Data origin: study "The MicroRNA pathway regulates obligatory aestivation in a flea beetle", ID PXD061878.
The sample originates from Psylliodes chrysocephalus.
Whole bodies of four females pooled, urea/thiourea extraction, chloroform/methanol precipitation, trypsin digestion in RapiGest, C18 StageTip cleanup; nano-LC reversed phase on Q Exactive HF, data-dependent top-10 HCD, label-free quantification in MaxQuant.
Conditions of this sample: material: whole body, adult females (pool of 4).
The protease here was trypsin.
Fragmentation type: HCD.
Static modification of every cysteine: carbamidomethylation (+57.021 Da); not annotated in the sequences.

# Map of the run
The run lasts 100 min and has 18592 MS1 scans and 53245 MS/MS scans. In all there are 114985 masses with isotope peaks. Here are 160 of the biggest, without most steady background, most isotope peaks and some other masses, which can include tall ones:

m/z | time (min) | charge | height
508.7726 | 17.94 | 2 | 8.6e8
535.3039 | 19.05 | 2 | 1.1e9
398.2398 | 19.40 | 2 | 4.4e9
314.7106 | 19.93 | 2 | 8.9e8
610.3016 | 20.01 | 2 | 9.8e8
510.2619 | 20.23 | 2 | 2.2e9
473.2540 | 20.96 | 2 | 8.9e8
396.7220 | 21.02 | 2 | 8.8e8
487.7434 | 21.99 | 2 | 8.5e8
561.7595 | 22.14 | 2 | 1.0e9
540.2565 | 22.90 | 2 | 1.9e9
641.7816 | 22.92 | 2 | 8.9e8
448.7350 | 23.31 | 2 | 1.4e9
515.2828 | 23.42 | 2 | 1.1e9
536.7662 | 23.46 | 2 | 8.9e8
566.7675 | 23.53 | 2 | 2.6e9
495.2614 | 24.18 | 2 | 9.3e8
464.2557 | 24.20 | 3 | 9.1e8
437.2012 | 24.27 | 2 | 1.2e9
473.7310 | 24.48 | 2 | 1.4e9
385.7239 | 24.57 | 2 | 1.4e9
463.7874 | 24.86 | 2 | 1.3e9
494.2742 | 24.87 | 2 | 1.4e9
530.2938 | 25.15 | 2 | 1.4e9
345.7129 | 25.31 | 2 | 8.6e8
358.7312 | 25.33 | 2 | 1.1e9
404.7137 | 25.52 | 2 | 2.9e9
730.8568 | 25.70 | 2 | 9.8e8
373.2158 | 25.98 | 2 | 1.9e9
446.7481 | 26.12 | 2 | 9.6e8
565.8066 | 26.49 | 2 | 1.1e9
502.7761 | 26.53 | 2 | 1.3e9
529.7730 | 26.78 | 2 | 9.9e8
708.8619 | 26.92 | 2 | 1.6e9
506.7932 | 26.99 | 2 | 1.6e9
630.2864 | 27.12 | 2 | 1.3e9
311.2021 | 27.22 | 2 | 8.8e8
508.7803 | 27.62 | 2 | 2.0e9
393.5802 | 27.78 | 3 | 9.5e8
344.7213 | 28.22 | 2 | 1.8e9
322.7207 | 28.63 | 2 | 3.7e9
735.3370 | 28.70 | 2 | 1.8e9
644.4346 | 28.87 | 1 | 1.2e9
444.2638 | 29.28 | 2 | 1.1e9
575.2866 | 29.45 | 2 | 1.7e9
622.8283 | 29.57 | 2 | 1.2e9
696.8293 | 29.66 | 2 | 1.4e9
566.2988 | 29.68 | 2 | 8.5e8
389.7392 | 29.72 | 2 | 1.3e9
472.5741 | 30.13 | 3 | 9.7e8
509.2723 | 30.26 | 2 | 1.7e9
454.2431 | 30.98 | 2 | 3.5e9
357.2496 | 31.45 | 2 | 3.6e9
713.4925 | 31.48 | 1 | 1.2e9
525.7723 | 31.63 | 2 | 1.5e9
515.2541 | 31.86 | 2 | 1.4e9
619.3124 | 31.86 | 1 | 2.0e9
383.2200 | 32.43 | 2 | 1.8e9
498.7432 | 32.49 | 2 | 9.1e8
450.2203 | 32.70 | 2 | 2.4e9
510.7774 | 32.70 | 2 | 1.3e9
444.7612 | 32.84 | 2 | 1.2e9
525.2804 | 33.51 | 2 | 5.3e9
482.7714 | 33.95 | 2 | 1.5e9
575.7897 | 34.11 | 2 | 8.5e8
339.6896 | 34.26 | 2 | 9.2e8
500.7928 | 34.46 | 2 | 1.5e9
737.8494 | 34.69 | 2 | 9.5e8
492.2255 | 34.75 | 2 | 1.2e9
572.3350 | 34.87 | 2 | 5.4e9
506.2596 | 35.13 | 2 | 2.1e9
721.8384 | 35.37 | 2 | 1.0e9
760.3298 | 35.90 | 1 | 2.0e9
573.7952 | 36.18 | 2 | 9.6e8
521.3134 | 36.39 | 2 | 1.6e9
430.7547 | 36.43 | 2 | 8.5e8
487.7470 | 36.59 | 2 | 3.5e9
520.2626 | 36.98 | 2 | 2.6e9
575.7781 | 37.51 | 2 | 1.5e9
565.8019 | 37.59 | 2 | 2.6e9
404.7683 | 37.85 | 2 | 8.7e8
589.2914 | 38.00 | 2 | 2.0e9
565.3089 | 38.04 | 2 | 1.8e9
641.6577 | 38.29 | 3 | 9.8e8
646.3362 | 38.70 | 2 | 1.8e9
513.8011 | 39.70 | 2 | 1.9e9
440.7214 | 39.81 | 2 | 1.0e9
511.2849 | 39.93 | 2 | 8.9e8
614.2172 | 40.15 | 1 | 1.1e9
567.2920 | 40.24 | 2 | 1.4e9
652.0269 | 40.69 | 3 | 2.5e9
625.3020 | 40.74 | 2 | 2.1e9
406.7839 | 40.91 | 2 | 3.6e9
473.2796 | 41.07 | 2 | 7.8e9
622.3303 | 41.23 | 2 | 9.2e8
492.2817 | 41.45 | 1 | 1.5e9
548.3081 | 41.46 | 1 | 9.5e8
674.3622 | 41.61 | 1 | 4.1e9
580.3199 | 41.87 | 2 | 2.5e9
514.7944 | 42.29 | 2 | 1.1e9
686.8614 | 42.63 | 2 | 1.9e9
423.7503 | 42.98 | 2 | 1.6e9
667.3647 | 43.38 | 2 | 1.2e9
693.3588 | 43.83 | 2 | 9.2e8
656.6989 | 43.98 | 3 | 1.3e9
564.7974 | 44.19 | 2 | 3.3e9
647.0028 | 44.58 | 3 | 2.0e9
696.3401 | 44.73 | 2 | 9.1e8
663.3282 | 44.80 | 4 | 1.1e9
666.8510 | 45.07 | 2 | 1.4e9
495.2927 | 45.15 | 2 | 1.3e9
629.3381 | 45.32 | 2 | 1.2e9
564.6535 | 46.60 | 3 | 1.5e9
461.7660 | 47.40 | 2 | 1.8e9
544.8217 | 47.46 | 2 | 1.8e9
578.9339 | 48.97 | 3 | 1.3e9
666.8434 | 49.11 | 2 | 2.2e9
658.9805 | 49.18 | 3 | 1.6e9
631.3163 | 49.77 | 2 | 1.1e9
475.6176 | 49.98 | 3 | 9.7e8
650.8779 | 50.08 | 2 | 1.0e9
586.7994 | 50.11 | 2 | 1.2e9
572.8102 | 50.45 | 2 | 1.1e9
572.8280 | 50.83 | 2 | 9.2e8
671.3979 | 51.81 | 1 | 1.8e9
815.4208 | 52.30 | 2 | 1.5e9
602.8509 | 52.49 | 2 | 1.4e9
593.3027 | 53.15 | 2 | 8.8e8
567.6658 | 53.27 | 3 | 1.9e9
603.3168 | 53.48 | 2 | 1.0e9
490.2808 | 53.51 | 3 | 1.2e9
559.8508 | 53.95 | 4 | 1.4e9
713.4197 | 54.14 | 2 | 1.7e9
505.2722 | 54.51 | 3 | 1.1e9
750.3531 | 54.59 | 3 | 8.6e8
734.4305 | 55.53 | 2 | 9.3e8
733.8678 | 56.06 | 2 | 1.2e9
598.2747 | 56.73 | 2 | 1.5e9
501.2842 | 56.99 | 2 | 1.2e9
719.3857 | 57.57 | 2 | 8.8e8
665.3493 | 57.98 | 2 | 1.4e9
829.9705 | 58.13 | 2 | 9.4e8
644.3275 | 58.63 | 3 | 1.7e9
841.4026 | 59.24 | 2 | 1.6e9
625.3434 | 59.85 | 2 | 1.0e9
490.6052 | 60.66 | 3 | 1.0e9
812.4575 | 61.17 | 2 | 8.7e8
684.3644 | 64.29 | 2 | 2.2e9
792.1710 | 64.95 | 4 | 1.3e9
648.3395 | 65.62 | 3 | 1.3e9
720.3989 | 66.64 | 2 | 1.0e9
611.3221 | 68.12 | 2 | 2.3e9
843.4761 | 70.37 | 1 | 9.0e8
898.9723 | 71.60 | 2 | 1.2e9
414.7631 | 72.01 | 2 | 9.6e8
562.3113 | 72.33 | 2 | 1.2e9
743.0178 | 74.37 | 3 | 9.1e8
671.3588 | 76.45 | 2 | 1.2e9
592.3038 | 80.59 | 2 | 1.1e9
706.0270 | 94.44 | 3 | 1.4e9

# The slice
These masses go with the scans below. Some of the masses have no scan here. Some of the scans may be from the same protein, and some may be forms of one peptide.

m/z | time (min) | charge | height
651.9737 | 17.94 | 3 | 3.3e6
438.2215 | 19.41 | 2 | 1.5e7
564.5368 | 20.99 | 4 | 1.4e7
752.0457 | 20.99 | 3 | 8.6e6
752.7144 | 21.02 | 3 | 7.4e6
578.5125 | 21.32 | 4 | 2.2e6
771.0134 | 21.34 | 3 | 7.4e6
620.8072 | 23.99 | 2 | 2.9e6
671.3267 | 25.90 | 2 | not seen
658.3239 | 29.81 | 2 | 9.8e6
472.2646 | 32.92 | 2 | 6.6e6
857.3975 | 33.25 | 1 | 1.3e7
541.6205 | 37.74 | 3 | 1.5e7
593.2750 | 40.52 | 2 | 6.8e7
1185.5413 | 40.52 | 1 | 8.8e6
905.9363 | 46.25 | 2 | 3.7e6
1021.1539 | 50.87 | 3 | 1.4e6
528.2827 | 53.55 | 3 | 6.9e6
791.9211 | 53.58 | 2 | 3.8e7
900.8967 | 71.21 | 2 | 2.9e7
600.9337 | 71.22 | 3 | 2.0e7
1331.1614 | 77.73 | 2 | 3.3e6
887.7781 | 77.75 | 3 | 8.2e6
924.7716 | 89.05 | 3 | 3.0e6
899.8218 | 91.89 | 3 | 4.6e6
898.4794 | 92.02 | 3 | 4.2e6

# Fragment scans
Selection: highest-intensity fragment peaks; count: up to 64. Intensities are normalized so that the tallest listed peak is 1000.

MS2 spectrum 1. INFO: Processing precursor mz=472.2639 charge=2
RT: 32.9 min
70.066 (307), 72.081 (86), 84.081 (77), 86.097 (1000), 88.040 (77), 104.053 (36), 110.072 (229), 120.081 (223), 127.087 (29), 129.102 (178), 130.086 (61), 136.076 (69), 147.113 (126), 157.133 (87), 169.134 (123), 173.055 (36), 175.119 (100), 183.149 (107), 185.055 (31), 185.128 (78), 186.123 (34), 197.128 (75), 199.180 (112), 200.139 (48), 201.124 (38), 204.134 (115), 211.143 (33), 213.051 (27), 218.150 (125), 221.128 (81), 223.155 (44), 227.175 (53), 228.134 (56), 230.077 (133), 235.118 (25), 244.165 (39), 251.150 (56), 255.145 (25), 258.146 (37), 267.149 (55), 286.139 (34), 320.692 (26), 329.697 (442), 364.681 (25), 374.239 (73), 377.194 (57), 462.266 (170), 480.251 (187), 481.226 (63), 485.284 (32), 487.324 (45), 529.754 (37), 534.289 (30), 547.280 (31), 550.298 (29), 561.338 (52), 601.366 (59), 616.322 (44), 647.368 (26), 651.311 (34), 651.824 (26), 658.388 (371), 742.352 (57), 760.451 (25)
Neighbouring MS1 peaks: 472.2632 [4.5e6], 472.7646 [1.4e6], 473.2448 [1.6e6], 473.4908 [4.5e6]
First choice: DNLNIGIGK
P(correct): 90%
Lower-ranked matches: none in contention
From: Titin (PSYICH_LOCUS14987, A0A9P0DEZ1)
Interpreted peaks: {"imm K-NH3": 84.08, "imm L/I": 86.10, "a1": 88.04, "y1-H2O": 129.10, "y1-NH3": 130.09, "y1": 147.11, "y2-H2O": 186.12, "y2": 204.13, "b2-NH3": 213.05, "int GIG": 228.13, "b2": 230.08, "y5^2": 244.17, "y4": 374.24, "y5": 487.32, "y6": 601.37}

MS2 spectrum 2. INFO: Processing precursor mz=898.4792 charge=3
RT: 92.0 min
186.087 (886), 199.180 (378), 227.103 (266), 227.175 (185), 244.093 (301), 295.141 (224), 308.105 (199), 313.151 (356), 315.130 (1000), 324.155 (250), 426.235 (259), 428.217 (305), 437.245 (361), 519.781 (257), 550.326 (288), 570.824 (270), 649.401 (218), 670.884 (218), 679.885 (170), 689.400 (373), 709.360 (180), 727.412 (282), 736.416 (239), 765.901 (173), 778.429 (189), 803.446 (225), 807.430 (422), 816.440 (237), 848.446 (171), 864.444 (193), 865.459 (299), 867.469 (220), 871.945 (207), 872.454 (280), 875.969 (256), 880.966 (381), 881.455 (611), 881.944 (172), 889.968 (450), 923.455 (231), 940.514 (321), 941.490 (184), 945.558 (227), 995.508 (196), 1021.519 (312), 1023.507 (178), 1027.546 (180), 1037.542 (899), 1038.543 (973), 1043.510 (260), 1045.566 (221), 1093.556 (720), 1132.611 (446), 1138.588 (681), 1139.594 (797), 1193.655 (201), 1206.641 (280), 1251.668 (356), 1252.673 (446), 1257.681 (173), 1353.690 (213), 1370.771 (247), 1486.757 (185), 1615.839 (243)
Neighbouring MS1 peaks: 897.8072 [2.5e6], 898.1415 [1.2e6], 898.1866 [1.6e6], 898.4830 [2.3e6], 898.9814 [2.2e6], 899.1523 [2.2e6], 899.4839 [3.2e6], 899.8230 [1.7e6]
First choice: KGSIGTVMIGT(-h2o)ILSM(ox)LGIQTTDSMLK
P(correct): 15%
Lower-ranked matches: KGSIGT(-h2o)VMIGTILSM(ox)LGIQTTDSMLK (confidence 15%); other (confidence 70%)
Same sequence; the site is what is uncertain.
From: EF-hand domain-containing protein (PSYICH_LOCUS11548, A0A9P0D238), if the peptide is right
Interpreted peaks (best match): {"b5-NH3": 426.24, "b12^2": 570.82, "b14^2": 670.88, "y8": 923.46, "b11": 1027.55, "y10": 1093.56, "y11": 1206.64, "y12": 1353.69}

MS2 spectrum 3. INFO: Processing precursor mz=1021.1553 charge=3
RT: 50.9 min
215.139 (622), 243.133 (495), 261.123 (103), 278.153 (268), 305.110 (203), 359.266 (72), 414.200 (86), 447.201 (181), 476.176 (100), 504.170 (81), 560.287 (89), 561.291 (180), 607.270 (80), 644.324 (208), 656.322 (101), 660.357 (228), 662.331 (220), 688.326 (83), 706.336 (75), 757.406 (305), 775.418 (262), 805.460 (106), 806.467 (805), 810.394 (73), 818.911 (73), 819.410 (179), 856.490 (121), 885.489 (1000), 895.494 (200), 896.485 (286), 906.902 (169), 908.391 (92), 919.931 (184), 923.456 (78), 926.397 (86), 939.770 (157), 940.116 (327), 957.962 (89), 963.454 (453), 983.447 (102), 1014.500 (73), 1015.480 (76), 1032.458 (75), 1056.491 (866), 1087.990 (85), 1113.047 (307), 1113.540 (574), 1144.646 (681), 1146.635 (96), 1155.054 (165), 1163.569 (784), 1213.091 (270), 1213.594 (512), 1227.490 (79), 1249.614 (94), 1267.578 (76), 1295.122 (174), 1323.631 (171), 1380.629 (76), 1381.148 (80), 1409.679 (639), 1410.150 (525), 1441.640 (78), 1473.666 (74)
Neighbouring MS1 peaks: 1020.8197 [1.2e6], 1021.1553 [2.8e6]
First choice: LEGN(deam)GYVTIWSSDQNKDHEPPSNLVMK as its M+2 isotope
P(correct): 85%
Lower-ranked matches: other (confidence 15%)
From: Lamin (PSYICH_LOCUS3194, A0A9P0CK42)
Interpreted peaks: {"a2": 215.14, "b2": 243.13, "y2-NH3": 261.12, "y2": 278.15, "int WSSD": 476.18, "y14-NH3^2": 810.39, "y14^2": 818.91, "y14^2 13C": 819.41, "y8": 885.49, "y16^2": 919.93, "y25^3": 939.77, "y17^2": 963.45, "precursor-H2O^3": 1014.50, "y18^2": 1056.49, "b19^2": 1087.99, "y19^2": 1113.05, "y19^2 13C": 1113.54, "y20-NH3^2": 1155.05, "y20^2": 1163.57, "y21^2": 1213.09, "y21^2 13C": 1213.59, "y24^2": 1380.63, "y26^2": 1473.67}

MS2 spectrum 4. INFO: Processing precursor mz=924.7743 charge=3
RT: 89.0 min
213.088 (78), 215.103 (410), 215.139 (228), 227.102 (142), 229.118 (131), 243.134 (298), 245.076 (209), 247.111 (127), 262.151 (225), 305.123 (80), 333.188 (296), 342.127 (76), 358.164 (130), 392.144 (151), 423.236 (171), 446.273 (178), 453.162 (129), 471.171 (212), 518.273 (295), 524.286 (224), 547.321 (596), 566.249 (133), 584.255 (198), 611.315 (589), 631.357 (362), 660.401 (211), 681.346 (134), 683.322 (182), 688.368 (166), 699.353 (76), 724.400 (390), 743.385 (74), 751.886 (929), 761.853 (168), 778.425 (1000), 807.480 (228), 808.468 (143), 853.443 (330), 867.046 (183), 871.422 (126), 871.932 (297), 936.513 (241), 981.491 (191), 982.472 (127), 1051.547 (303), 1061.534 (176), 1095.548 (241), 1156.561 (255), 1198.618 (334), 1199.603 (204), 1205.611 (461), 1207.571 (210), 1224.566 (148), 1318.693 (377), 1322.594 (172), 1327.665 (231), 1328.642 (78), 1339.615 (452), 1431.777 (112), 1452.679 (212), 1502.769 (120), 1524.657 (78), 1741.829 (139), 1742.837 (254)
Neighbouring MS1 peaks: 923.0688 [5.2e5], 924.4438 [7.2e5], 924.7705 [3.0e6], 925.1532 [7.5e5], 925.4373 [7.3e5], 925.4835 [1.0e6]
First choice: EIIDEVDADGSGELEFDEFITLASR as its M+2 isotope
P(correct): 99%
Lower-ranked matches: none in contention
From: EF-hand domain-containing protein (PSYICH_LOCUS11548, A0A9P0D238)
Interpreted peaks: {"a2": 215.14, "b2": 243.13, "y2": 262.15, "y3": 333.19, "int IDE": 358.16, "int EFD": 392.14, "y4": 446.27, "y5": 547.32, "y6": 660.40, "b6-H2O": 681.35, "b6": 699.35, "y7": 807.48, "y8": 936.51, "y9": 1051.55, "y10": 1198.62, "y11": 1327.67}

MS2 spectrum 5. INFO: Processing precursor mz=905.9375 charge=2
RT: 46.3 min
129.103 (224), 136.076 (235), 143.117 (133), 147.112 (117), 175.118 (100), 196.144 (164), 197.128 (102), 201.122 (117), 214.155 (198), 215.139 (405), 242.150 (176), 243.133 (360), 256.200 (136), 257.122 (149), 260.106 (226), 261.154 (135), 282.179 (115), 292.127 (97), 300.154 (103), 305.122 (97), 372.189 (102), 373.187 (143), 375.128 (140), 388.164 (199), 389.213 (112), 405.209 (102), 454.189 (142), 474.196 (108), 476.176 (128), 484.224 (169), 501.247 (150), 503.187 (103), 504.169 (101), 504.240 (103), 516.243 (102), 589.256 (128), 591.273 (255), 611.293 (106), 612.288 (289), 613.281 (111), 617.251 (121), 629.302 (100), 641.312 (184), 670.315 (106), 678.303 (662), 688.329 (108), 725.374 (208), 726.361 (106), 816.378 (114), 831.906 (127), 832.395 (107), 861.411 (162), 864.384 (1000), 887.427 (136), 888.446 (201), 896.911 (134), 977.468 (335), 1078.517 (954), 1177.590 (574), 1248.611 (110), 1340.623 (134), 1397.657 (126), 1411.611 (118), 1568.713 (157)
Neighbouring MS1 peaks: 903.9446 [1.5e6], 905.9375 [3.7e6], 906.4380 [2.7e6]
First choice: LEGNGYVTIWSSDQNK
P(correct): 99%
Lower-ranked matches: none in contention
From: Lamin (PSYICH_LOCUS3194, A0A9P0CK42)
Interpreted peaks: {"y1-H2O": 129.10, "imm Y": 136.08, "y1": 147.11, "int VT": 201.12, "a2": 215.14, "b2": 243.13, "y2": 261.15, "b3": 300.15, "y3-NH3": 372.19, "y3": 389.21, "b5-NH3": 454.19, "int WSSD": 476.18, "y4": 504.24, "y5": 591.27, "b6-NH3": 617.25, "y6": 678.30, "b8-H2O": 816.38, "y7": 864.38, "precursor-H2O^2": 896.91, "y8": 977.47, "y9": 1078.52, "y10": 1177.59, "y11": 1340.62, "y12": 1397.66, "y14": 1568.71}

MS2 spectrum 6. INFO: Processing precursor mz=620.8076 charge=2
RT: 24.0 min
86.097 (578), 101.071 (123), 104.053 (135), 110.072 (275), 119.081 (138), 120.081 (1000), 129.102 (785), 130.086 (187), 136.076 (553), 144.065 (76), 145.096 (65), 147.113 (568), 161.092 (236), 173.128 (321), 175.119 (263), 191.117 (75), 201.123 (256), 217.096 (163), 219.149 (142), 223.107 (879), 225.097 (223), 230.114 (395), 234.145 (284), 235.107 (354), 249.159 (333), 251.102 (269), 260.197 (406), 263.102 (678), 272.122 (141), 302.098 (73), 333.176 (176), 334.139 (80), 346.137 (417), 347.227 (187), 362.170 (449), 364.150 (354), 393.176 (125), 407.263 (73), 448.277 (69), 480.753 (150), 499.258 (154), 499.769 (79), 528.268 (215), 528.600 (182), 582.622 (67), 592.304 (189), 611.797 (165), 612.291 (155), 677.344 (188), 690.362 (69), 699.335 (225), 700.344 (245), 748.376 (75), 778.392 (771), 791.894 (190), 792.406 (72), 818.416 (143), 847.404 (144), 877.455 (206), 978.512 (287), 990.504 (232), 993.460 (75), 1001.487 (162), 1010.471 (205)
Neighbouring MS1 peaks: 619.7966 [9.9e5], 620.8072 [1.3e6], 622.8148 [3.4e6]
First choice: FDTVTSENISK
P(correct): 99%
Lower-ranked matches: none in contention
From: Titin (PSYICH_LOCUS14987, A0A9P0DEZ1)
Interpreted peaks: {"imm L/I": 86.10, "imm F": 120.08, "y1-H2O": 129.10, "y1-NH3": 130.09, "y1": 147.11, "y2": 234.15, "a2": 235.11, "b2": 263.10, "b3-H2O": 346.14, "y3": 347.23, "b3": 364.15, "y9-H2O^2": 480.75, "precursor-H2O^2": 611.80, "precursor-NH3^2": 612.29, "y6": 677.34, "y7": 778.39, "y8": 877.46, "y9": 978.51}

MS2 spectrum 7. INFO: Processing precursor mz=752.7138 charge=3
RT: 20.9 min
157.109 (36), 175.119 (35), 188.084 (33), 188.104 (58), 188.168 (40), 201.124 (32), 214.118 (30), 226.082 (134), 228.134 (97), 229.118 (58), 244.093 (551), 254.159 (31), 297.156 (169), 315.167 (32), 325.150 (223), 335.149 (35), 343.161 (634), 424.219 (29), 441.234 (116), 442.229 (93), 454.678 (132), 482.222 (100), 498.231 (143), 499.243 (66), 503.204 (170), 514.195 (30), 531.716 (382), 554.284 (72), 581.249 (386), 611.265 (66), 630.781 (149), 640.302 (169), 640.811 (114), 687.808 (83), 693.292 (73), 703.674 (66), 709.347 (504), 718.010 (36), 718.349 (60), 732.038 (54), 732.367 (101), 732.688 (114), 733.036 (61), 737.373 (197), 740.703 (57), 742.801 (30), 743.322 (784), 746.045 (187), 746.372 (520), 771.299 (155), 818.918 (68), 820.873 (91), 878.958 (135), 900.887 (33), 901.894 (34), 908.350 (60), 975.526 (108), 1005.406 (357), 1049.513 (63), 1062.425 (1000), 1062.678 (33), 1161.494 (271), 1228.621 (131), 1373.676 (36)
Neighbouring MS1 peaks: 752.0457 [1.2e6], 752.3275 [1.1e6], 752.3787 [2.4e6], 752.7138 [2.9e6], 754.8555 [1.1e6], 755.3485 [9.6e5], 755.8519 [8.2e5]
First choice: RPEDNLRPEGDFERPTPTK as its M+2 isotope
P(correct): 65%
Lower-ranked matches: other (confidence 35%)
From: Titin (PSYICH_LOCUS14987, A0A9P0DEZ1), if the peptide is right
Interpreted peaks: {"b2": 254.16, "b7^2": 441.23, "b4": 498.23, "b9^2": 554.28, "b11^2": 640.30, "precursor-H2O^3": 746.05, "precursor-NH3^3": 746.37, "y15^2": 878.96, "y8": 975.53, "y18^2": 1049.51, "y12": 1373.68}

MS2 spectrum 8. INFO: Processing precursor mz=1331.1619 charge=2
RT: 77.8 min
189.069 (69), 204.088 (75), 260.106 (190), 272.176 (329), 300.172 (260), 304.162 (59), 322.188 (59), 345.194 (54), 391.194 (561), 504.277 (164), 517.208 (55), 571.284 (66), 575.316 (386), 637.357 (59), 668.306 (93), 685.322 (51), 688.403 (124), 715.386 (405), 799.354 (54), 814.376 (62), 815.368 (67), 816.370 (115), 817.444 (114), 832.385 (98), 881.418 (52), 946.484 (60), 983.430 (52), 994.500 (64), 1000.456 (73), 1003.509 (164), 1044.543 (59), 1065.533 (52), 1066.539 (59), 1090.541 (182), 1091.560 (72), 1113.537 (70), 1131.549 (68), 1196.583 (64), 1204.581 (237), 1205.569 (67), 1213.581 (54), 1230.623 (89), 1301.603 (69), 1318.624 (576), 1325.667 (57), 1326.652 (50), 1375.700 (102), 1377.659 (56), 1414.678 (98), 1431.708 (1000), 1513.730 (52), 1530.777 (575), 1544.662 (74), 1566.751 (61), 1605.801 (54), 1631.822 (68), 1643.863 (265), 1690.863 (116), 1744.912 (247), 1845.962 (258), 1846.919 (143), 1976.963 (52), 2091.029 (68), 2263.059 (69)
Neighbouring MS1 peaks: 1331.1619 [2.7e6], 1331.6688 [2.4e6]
First choice: WIVGDNMTTLVLNNSGEEIAISER
P(correct): 99%
Lower-ranked matches: none in contention
From: Lamin (PSYICH_LOCUS3194, A0A9P0CK42)
Interpreted peaks: {"a2": 272.18, "b2": 300.17, "y2": 304.16, "y3": 391.19, "y4": 504.28, "b5": 571.28, "y5": 575.32, "b6-NH3": 668.31, "b6": 685.32, "y6": 688.40, "b7-NH3": 799.35, "b7": 816.37, "y7": 817.44, "y8": 946.48, "b9-H2O": 1000.46, "y9": 1003.51, "y10": 1090.54, "b10-H2O": 1113.54, "b10": 1131.55, "y11": 1204.58, "b11-NH3": 1213.58, "b11": 1230.62, "y12-NH3": 1301.60, "y12": 1318.62, "y13-NH3": 1414.68, "y13": 1431.71, "y14": 1530.78, "y15": 1643.86, "y16": 1744.91, "y17": 1845.96, "y19": 2091.03}

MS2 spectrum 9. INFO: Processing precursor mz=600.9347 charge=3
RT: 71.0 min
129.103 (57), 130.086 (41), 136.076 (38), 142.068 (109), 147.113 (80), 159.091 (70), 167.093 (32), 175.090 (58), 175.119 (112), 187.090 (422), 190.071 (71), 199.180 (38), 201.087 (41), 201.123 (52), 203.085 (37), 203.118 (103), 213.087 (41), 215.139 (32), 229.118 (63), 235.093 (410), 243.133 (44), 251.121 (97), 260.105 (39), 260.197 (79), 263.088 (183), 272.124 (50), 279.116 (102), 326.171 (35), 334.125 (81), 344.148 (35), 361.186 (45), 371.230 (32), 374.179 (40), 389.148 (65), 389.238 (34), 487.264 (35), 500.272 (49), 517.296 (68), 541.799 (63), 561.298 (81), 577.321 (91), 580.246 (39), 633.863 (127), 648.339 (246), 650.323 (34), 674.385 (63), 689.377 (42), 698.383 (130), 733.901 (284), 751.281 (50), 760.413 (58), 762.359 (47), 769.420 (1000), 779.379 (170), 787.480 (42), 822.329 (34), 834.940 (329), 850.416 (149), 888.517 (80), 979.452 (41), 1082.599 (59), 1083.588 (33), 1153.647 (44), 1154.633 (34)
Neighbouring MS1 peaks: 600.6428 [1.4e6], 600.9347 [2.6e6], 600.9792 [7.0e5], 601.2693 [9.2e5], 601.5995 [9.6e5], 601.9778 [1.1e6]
First choice: FMVEEDAEAMMQELK
P(correct): 99%
Lower-ranked matches: none in contention
From: EF-hand domain-containing protein (PSYICH_LOCUS11548, A0A9P0D238)
Interpreted peaks: {"y1-H2O": 129.10, "y1-NH3": 130.09, "y1": 147.11, "a2": 251.12, "y2": 260.20, "b2": 279.12, "y3-H2O": 371.23, "y3": 389.24, "y4-NH3": 500.27, "y4": 517.30, "y5": 648.34, "y6-NH3": 762.36, "y6": 779.38, "b7": 822.33, "y7": 850.42, "y8": 979.45}

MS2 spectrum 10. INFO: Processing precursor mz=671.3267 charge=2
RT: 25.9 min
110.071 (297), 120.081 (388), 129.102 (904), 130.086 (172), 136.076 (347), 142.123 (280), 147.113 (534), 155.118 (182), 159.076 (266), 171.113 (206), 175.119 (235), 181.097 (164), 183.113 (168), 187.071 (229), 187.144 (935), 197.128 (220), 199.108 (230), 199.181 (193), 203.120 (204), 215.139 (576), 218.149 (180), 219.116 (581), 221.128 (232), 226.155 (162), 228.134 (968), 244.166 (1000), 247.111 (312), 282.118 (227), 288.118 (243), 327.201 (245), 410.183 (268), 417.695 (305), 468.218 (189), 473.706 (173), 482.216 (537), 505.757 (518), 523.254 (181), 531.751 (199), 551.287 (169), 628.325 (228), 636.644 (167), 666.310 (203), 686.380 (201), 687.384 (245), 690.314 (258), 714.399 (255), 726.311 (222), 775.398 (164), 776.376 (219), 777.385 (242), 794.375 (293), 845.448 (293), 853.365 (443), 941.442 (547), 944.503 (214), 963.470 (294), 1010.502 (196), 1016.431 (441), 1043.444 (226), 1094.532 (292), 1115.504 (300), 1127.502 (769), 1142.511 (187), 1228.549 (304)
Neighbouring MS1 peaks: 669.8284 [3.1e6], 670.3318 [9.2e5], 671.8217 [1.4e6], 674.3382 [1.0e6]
First choice: ITGEFQDTTMAK
P(correct): 90%
Lower-ranked matches: none in contention
From: Titin (PSYICH_LOCUS14987, A0A9P0DEZ1)
Interpreted peaks: {"imm F": 120.08, "y1-H2O": 129.10, "y1-NH3": 130.09, "y1": 147.11, "a2": 187.14, "b2-H2O": 197.13, "b2": 215.14, "y2": 218.15, "a3": 244.17, "int TGE": 288.12, "y5": 551.29, "y6": 666.31, "y7": 794.38, "y8": 941.44, "y10": 1127.50, "y11": 1228.55}

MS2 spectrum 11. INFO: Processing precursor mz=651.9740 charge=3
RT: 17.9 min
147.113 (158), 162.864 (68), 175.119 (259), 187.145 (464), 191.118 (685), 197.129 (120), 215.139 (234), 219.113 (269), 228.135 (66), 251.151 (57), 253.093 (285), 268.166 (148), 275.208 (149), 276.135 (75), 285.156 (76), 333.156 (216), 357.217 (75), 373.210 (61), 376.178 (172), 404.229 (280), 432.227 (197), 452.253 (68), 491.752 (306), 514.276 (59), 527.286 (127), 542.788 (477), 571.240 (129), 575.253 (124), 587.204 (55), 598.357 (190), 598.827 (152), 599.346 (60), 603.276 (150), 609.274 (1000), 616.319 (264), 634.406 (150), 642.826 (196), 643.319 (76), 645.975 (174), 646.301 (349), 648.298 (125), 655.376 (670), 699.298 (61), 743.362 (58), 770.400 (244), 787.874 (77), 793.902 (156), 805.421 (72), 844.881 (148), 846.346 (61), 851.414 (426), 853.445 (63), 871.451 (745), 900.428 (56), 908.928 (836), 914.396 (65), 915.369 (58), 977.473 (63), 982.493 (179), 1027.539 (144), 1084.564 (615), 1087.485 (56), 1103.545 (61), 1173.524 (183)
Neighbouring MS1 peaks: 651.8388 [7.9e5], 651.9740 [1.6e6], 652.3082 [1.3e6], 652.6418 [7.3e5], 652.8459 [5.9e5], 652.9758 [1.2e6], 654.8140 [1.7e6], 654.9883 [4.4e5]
First choice: HDDNLRPEGDFERPEK
P(correct): 98%
Lower-ranked matches: none in contention
From: Titin (PSYICH_LOCUS14987, A0A9P0DEZ1)
Interpreted peaks: {"y1": 147.11, "b2": 253.09, "y3": 373.21, "b6^2": 376.18, "b10^2": 575.25, "precursor-H2O^3": 645.98, "precursor-NH3^3": 646.30, "y13^2": 793.90, "y6": 805.42, "y14^2": 851.41, "y15^2": 908.93, "y8": 977.47}

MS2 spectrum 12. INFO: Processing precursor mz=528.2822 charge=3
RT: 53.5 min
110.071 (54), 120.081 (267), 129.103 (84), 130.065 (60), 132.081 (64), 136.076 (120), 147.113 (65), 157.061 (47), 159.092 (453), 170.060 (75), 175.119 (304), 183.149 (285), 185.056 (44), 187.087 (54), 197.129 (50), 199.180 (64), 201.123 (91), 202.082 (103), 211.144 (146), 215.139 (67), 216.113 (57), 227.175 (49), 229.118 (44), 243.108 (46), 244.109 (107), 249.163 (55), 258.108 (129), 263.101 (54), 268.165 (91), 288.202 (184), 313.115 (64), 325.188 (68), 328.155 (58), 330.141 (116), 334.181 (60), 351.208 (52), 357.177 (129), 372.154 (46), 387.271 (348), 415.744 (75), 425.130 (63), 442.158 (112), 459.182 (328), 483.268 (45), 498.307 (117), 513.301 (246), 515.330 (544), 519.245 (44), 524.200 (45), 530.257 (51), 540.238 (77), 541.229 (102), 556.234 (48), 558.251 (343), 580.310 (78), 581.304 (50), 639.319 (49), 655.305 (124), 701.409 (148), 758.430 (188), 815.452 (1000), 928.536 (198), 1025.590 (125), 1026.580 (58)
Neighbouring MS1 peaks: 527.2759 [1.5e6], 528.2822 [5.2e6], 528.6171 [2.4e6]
First choice: SNQEVPLGGWQVIR
P(correct): 99%
Lower-ranked matches: none in contention
From: Lamin (PSYICH_LOCUS3194, A0A9P0CK42)
Interpreted peaks: {"imm W": 159.09, "y1": 175.12, "int PL-CO": 183.15, "b2-NH3": 185.06, "int VP": 197.13, "int EV-CO": 201.12, "b2": 202.08, "int PL": 211.14, "int GW-CO": 216.11, "int EV": 229.12, "int NQ": 243.11, "int GW": 244.11, "int QE": 258.11, "int PLG": 268.17, "y2": 288.20, "b3-NH3": 313.12, "int PLGG": 325.19, "b3": 330.14, "y5^2": 351.21, "int QEV": 357.18, "int NQE": 372.15, "y3": 387.27, "b4-NH3": 442.16, "b4": 459.18, "y4-NH3": 498.31, "y9^2": 513.30, "y4": 515.33, "a5": 530.26, "b5-H2O": 540.24, "b5-NH3": 541.23, "b5": 558.25, "b6": 655.31, "y5": 701.41, "y6": 758.43, "y7": 815.45, "y8": 928.54, "y9": 1025.59}

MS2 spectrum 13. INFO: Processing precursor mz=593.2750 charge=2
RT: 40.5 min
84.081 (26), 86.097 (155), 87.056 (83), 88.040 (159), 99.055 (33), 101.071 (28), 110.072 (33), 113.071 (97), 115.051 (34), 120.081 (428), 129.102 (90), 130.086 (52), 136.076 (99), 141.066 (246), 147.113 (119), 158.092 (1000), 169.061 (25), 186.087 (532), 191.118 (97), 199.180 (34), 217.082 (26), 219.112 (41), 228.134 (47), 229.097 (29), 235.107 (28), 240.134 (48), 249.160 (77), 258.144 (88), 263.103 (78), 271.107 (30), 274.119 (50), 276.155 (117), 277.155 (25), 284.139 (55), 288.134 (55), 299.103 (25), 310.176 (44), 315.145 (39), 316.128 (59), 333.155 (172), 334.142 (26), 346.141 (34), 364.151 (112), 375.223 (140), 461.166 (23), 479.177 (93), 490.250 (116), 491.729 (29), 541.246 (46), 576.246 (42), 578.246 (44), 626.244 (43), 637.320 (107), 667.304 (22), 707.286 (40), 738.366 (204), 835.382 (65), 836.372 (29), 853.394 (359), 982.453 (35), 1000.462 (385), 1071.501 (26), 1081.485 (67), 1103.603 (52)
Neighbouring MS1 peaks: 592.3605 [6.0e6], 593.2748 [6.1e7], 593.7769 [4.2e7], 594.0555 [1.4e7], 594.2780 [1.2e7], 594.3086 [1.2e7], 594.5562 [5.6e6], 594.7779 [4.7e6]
First choice: NAFDTFDVEK
P(correct): 99%
Lower-ranked matches: none in contention
From: EF-hand domain-containing protein (PSYICH_LOCUS11548, A0A9P0D238)
Interpreted peaks: {"imm K-NH3": 84.08, "a1": 87.06, "imm D": 88.04, "imm F": 120.08, "y1-H2O": 129.10, "y1-NH3": 130.09, "y1": 147.11, "a2": 158.09, "b2-NH3": 169.06, "b2": 186.09, "int AF-CO": 191.12, "int DT": 217.08, "int AF": 219.11, "int FD-CO": 235.11, "y2-H2O": 258.14, "int FD": 263.10, "y2": 276.16, "b3-H2O": 315.15, "b3-NH3": 316.13, "b3": 333.16, "int AFD": 334.14, "int FDT-H2O": 346.14, "int FDT": 364.15, "y3": 375.22, "int DTFD": 479.18, "y4": 490.25, "y8-H2O^2": 491.73, "y5": 637.32, "y6": 738.37, "y7-H2O": 835.38, "y7-NH3": 836.37, "y7": 853.39, "y8-H2O": 982.45, "y8": 1000.46, "y9": 1071.50}

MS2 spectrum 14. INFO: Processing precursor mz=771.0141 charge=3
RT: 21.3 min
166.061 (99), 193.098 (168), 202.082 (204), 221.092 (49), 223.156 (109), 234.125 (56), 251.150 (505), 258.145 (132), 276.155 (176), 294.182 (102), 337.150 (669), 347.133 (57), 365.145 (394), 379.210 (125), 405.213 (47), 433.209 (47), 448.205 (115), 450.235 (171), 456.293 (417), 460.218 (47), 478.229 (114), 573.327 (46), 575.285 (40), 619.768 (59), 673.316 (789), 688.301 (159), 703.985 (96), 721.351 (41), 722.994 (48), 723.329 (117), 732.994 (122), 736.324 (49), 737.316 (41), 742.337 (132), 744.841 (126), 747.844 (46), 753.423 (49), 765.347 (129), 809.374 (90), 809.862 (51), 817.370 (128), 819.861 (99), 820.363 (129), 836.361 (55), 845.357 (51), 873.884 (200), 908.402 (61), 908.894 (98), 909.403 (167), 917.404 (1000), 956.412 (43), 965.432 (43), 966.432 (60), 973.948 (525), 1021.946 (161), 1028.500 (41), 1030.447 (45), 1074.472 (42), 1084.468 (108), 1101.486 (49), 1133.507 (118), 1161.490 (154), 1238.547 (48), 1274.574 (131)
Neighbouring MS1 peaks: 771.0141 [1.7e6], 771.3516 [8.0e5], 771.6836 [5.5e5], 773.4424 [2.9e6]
First choice: SGGYLSEELHHQQGDPQGDEK
P(correct): 99%
Lower-ranked matches: none in contention
From: Lamin (PSYICH_LOCUS3194, A0A9P0CK42)
Interpreted peaks: {"int GY-CO": 193.10, "b3": 202.08, "int GY": 221.09, "int LH-CO": 223.16, "int LH": 251.15, "y2-H2O": 258.15, "y2": 276.16, "a4": 337.15, "b4-H2O": 347.13, "b4": 365.15, "y4": 448.21, "a5": 450.24, "b5-H2O": 460.22, "b5": 478.23, "y11^2": 619.77, "y6": 673.32, "y12^2": 688.30, "y18^3": 703.99, "y19^3": 722.99, "y19^3 13C": 723.33, "y13-NH3^2": 736.32, "y13^2": 744.84, "precursor-NH3^3": 765.35, "y14^2": 809.37, "b15^2": 819.86, "b15^2 13C": 820.36, "y8": 845.36, "y15^2": 873.88, "y16-H2O^2": 908.40, "y16-NH3^2": 908.89, "y16-NH3^2 13C": 909.40, "y16^2": 917.40, "y9-NH3": 956.41, "y17-NH3^2": 965.43, "y17^2": 973.95, "y10-NH3": 1084.47, "y10": 1101.49, "y11": 1238.55}

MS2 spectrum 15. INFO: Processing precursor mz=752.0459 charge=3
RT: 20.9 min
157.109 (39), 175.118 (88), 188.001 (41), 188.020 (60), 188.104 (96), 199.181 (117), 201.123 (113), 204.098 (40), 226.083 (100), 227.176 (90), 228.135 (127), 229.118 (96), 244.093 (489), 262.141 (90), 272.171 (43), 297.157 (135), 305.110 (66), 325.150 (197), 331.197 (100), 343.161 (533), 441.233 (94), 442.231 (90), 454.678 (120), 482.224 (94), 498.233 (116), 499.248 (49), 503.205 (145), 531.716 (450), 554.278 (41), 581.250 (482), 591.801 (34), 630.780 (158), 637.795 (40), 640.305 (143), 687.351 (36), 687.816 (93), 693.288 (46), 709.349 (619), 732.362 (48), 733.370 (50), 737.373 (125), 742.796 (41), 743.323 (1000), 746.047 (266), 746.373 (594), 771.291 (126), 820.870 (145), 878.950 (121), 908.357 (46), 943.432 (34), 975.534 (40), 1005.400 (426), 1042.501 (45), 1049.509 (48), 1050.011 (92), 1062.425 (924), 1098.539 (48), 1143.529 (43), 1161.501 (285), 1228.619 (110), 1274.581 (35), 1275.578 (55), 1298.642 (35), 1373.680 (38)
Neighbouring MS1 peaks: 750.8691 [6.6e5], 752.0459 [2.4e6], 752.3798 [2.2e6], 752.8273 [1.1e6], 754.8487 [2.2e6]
First choice: unidentified

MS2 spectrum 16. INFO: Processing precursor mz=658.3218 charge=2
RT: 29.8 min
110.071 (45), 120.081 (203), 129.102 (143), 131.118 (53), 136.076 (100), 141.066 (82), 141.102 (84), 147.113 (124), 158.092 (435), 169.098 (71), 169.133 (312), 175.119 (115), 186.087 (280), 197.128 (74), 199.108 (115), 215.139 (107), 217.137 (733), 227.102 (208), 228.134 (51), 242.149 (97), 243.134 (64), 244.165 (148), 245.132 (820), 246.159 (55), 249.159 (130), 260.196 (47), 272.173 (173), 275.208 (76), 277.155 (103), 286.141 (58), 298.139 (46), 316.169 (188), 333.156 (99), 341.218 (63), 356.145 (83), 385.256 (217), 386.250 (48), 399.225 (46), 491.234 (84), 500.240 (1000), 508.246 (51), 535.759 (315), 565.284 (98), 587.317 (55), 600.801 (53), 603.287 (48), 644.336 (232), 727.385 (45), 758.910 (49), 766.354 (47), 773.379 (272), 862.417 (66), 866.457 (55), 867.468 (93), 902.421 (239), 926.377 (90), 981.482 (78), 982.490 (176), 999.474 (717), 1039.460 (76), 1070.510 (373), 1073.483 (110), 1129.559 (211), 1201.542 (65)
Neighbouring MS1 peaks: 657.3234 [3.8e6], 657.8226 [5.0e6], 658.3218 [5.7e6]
First choice: NAFDTFDVEKK as its M+2 isotope
P(correct): 55%
Lower-ranked matches: other (confidence 45%)
From: EF-hand domain-containing protein (PSYICH_LOCUS11548, A0A9P0D238), if the peptide is right
Interpreted peaks: {"imm F": 120.08, "y1-H2O": 129.10, "y1": 147.11, "a2": 158.09, "b2": 186.09, "y2": 275.21, "b3": 333.16, "y7": 866.46, "y7 13C": 867.47, "y8": 981.48, "y8 13C": 982.49}

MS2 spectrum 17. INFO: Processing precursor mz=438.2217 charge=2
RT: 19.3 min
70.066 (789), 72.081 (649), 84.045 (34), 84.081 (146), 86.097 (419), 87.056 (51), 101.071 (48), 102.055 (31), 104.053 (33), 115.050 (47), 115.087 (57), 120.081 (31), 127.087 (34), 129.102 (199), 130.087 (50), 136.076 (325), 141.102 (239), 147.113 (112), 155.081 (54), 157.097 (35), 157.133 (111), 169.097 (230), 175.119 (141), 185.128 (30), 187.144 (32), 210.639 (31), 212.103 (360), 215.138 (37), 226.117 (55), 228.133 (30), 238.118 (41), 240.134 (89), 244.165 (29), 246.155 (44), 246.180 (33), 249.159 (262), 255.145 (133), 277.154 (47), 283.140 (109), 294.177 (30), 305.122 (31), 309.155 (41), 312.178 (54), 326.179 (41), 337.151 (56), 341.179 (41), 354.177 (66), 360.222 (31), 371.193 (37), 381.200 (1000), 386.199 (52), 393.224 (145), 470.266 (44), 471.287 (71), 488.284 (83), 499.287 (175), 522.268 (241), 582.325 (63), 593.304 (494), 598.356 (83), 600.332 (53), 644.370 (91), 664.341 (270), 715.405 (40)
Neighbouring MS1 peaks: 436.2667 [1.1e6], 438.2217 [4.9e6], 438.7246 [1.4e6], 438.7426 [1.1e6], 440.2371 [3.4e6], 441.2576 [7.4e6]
First choice: GGPAAEFAR
P(correct): 99%
Lower-ranked matches: none in contention
From: Uncharacterized protein (PSYICH_LOCUS15419, A0A9P0DAL5)
Interpreted peaks: {"imm P": 70.07, "imm E-H2O": 84.05, "a2": 87.06, "imm E": 102.06, "b2": 115.05, "imm F": 120.08, "int GP-CO": 127.09, "int PA-CO": 141.10, "int GP": 155.08, "int PA": 169.10, "y1": 175.12, "b3": 212.10, "int GPA": 226.12, "int PAA": 240.13, "y2": 246.16, "a4": 255.15, "b4": 283.14, "a5": 326.18, "b5": 354.18, "y7^2": 381.20, "y3": 393.22, "y4": 522.27, "y5": 593.30, "y6": 664.34}
Likely also present: KQELVAGVQNVK (3+), giving y1 147.11, y2 246.18, y3 360.22, y4 488.28, b4 499.29, b5 598.36, y6 644.37, y7 715.41

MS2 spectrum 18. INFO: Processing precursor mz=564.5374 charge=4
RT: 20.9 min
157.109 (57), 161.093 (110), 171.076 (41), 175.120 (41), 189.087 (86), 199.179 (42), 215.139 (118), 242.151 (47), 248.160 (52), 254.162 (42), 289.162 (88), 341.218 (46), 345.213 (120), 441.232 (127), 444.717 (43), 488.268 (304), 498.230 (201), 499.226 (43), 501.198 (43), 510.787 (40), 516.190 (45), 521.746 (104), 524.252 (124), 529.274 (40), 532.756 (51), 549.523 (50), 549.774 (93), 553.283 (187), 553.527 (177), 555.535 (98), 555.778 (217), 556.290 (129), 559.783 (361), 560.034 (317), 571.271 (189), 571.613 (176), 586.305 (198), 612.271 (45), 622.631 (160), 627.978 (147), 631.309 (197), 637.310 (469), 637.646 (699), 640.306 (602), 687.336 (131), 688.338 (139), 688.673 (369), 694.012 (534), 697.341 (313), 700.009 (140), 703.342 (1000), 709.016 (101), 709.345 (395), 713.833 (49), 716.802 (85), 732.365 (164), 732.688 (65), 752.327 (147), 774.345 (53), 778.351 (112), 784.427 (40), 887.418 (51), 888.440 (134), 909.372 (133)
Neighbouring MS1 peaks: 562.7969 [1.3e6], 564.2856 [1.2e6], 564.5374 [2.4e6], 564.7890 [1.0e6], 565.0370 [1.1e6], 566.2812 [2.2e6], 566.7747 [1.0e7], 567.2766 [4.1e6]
First choice: RPEDNLRPEGDFERPTPTK as its M+1 isotope
P(correct): 99%
Lower-ranked matches: none in contention
From: Titin (PSYICH_LOCUS14987, A0A9P0DEZ1)
Interpreted peaks: {"y2": 248.16, "b2": 254.16, "y3": 345.21, "b7^2": 441.23, "y8^2": 488.27, "b4": 498.23, "precursor-H2O^4": 559.78, "precursor-NH3^4": 560.03, "b14^3": 571.27, "y15^3": 586.31, "b5": 612.27, "b16^3": 637.31, "b16^3 13C": 637.65, "b11^2": 640.31, "y12^2": 687.34, "y18^3": 700.01, "b18^3": 703.34, "b12^2": 713.83, "b13^2": 778.35}

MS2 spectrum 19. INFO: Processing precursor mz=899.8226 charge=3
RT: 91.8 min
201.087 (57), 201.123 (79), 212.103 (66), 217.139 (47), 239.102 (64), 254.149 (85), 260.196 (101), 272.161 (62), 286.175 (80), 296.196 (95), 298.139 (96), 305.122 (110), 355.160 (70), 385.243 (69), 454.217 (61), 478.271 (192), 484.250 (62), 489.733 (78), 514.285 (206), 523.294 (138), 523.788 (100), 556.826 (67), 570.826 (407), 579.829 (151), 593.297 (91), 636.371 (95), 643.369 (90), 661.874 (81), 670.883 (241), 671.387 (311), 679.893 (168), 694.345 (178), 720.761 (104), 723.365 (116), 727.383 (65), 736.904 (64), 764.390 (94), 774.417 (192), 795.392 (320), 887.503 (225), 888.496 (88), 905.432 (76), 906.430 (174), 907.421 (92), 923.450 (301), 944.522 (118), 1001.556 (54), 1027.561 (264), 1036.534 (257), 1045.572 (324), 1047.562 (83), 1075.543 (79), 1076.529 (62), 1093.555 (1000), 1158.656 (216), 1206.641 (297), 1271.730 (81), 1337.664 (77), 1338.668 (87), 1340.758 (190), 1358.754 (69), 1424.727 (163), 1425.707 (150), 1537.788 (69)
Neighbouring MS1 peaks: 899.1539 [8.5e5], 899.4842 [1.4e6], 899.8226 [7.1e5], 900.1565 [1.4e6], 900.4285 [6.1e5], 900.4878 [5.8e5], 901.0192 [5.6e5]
First choice: KGSIGTVMIGTILSMLGIQTTDSMLK as its M+2 isotope
P(correct): 99%
Lower-ranked matches: none in contention
From: EF-hand domain-containing protein (PSYICH_LOCUS11548, A0A9P0D238)
Interpreted peaks: {"int SI": 201.12, "int IGT-H2O": 254.15, "y2": 260.20, "int IGT": 272.16, "int IGTI": 385.24, "y4": 478.27, "b11-H2O^2": 514.29, "b11^2": 523.29, "b12-H2O^2": 570.83, "b12^2": 579.83, "y5": 593.30, "b13^2": 636.37, "b7": 643.37, "b14-H2O^2": 670.88, "b14-H2O^2 13C": 671.39, "b14^2": 679.89, "y6": 694.35, "b15-NH3^2": 736.90, "b8": 774.42, "y7": 795.39, "b9": 887.50, "y8-H2O": 905.43, "y8-NH3": 906.43, "y8": 923.45, "b10": 944.52, "b20^2": 1001.56, "b11-H2O": 1027.56, "y9": 1036.53, "b11": 1045.57, "y10-H2O": 1075.54, "y10-NH3": 1076.53, "y10": 1093.56, "b12": 1158.66, "y11": 1206.64, "b13": 1271.73, "y12": 1337.66, "y12 13C": 1338.67, "b14-H2O": 1340.76, "b14": 1358.75, "y13": 1424.73, "y14": 1537.79}

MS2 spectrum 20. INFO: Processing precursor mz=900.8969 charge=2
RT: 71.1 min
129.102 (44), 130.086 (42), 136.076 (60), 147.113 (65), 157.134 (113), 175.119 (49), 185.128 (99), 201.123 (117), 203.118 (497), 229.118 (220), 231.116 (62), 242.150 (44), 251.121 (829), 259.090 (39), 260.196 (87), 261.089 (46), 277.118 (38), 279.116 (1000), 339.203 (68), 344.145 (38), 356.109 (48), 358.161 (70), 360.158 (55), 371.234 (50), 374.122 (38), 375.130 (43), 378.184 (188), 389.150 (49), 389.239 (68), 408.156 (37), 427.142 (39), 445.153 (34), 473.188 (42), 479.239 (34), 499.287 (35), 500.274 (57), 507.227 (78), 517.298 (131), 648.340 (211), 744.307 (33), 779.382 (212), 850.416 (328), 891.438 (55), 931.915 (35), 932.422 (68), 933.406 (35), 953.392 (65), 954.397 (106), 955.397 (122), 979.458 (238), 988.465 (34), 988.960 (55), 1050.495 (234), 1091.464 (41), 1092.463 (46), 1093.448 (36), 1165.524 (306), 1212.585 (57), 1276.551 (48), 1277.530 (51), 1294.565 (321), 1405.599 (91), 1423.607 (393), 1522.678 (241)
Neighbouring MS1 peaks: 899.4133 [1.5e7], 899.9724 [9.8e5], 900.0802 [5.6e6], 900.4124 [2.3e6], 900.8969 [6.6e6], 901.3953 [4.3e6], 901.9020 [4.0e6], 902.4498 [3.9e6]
Same neutral mass as scan 9, in a different charge state and at about the same time. Recurring here: that scan's y1, y2, y3, y4, y5, y6, y7 and y8.
First choice: FMVEEDAEAMMQELK
P(correct): 99%
Lower-ranked matches: none in contention
From: EF-hand domain-containing protein (PSYICH_LOCUS11548, A0A9P0D238)
Interpreted peaks: {"y1-H2O": 129.10, "y1-NH3": 130.09, "y1": 147.11, "int VE-CO": 201.12, "int VE": 229.12, "int MV": 231.12, "a2": 251.12, "y2": 260.20, "b2": 279.12, "int EED-H2O": 356.11, "int VEE": 358.16, "int MVE": 360.16, "int EED": 374.12, "b3": 378.18, "int MQE": 389.15, "y3": 389.24, "int EEDA": 445.15, "int VEED": 473.19, "y4-H2O": 499.29, "y4-NH3": 500.27, "b4": 507.23, "y4": 517.30, "y5": 648.34, "y6": 779.38, "y7": 850.42, "y8": 979.46, "y9": 1050.50, "y10": 1165.52, "y11-H2O": 1276.55, "y11-NH3": 1277.53, "y11": 1294.57, "y12-H2O": 1405.60, "y12": 1423.61, "y13": 1522.68}

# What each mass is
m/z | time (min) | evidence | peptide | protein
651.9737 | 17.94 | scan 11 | HDDNLRPEGDFERPEK | Titin (A0A9P0DEZ1)
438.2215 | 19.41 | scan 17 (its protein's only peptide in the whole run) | GGPAAEFAR | Uncharacterized protein (A0A9P0DAL5) (rests on one peptide)
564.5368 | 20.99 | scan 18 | RPEDNLRPEGDFERPTPTK as its M+1 isotope | Titin (A0A9P0DEZ1)
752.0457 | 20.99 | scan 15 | unlabelled | -
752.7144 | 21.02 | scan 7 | RPEDNLRPEGDFERPTPTK as its M+2 isotope (uncertain) | Titin (A0A9P0DEZ1), if the peptide is right
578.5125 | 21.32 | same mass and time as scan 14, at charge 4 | SGGYLSEELHHQQGDPQGDEK | Lamin (A0A9P0CK42)
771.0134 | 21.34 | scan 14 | SGGYLSEELHHQQGDPQGDEK | Lamin (A0A9P0CK42)
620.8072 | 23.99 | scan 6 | FDTVTSENISK | Titin (A0A9P0DEZ1)
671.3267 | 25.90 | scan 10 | ITGEFQDTTMAK | Titin (A0A9P0DEZ1)
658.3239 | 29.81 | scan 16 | NAFDTFDVEKK as its M+2 isotope (uncertain) | EF-hand domain-containing protein (A0A9P0D238), if the peptide is right
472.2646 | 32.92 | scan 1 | DNLNIGIGK | Titin (A0A9P0DEZ1)
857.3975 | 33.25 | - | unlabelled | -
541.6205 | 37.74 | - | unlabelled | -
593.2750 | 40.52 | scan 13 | NAFDTFDVEK | EF-hand domain-containing protein (A0A9P0D238)
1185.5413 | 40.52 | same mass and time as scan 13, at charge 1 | NAFDTFDVEK | EF-hand domain-containing protein (A0A9P0D238)
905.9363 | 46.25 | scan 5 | LEGNGYVTIWSSDQNK | Lamin (A0A9P0CK42)
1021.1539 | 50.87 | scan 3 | LEGN(deam)GYVTIWSSDQNKDHEPPSNLVMK as its M+2 isotope | Lamin (A0A9P0CK42)
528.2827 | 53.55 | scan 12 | SNQEVPLGGWQVIR | Lamin (A0A9P0CK42)
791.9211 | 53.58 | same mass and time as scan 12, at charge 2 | SNQEVPLGGWQVIR | Lamin (A0A9P0CK42)
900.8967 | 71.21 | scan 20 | FMVEEDAEAMMQELK | EF-hand domain-containing protein (A0A9P0D238)
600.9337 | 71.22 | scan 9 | FMVEEDAEAMMQELK | EF-hand domain-containing protein (A0A9P0D238)
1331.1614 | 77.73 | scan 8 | WIVGDNMTTLVLNNSGEEIAISER | Lamin (A0A9P0CK42)
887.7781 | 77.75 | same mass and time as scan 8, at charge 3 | WIVGDNMTTLVLNNSGEEIAISER | Lamin (A0A9P0CK42)
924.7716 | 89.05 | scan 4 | EIIDEVDADGSGELEFDEFITLASR as its M+2 isotope | EF-hand domain-containing protein (A0A9P0D238)
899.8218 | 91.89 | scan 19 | KGSIGTVMIGTILSMLGIQTTDSMLK as its M+2 isotope | EF-hand domain-containing protein (A0A9P0D238)
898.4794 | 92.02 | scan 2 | KGSIGTVMIGT(-h2o)ILSM(ox)LGIQTTDSMLK (only a guess) | EF-hand domain-containing protein (A0A9P0D238), if the peptide is right

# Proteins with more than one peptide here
- Scans 1, 6, 10, 11 and 18: 5 peptides of Titin (PSYICH_LOCUS14987, A0A9P0DEZ1). These scans cover residues 416-426, 1787-1805, 1817-1832, 3313-3324 and 3342-3350 of its 3732 residues. Scan 7 may belong here too.
- Scans 3, 5, 8, 12 and 14: 5 peptides of Lamin (PSYICH_LOCUS3194, A0A9P0CK42). These scans cover residues 461-474, 491-517, 521-544 and 560-580 of its 584 residues.
- Scans 4, 9, 13, 19 and 20: 4 peptides of EF-hand domain-containing protein (PSYICH_LOCUS11548, A0A9P0D238). These scans cover residues 17-92 of its 131 residues. Scans 2 and 16 may belong here too.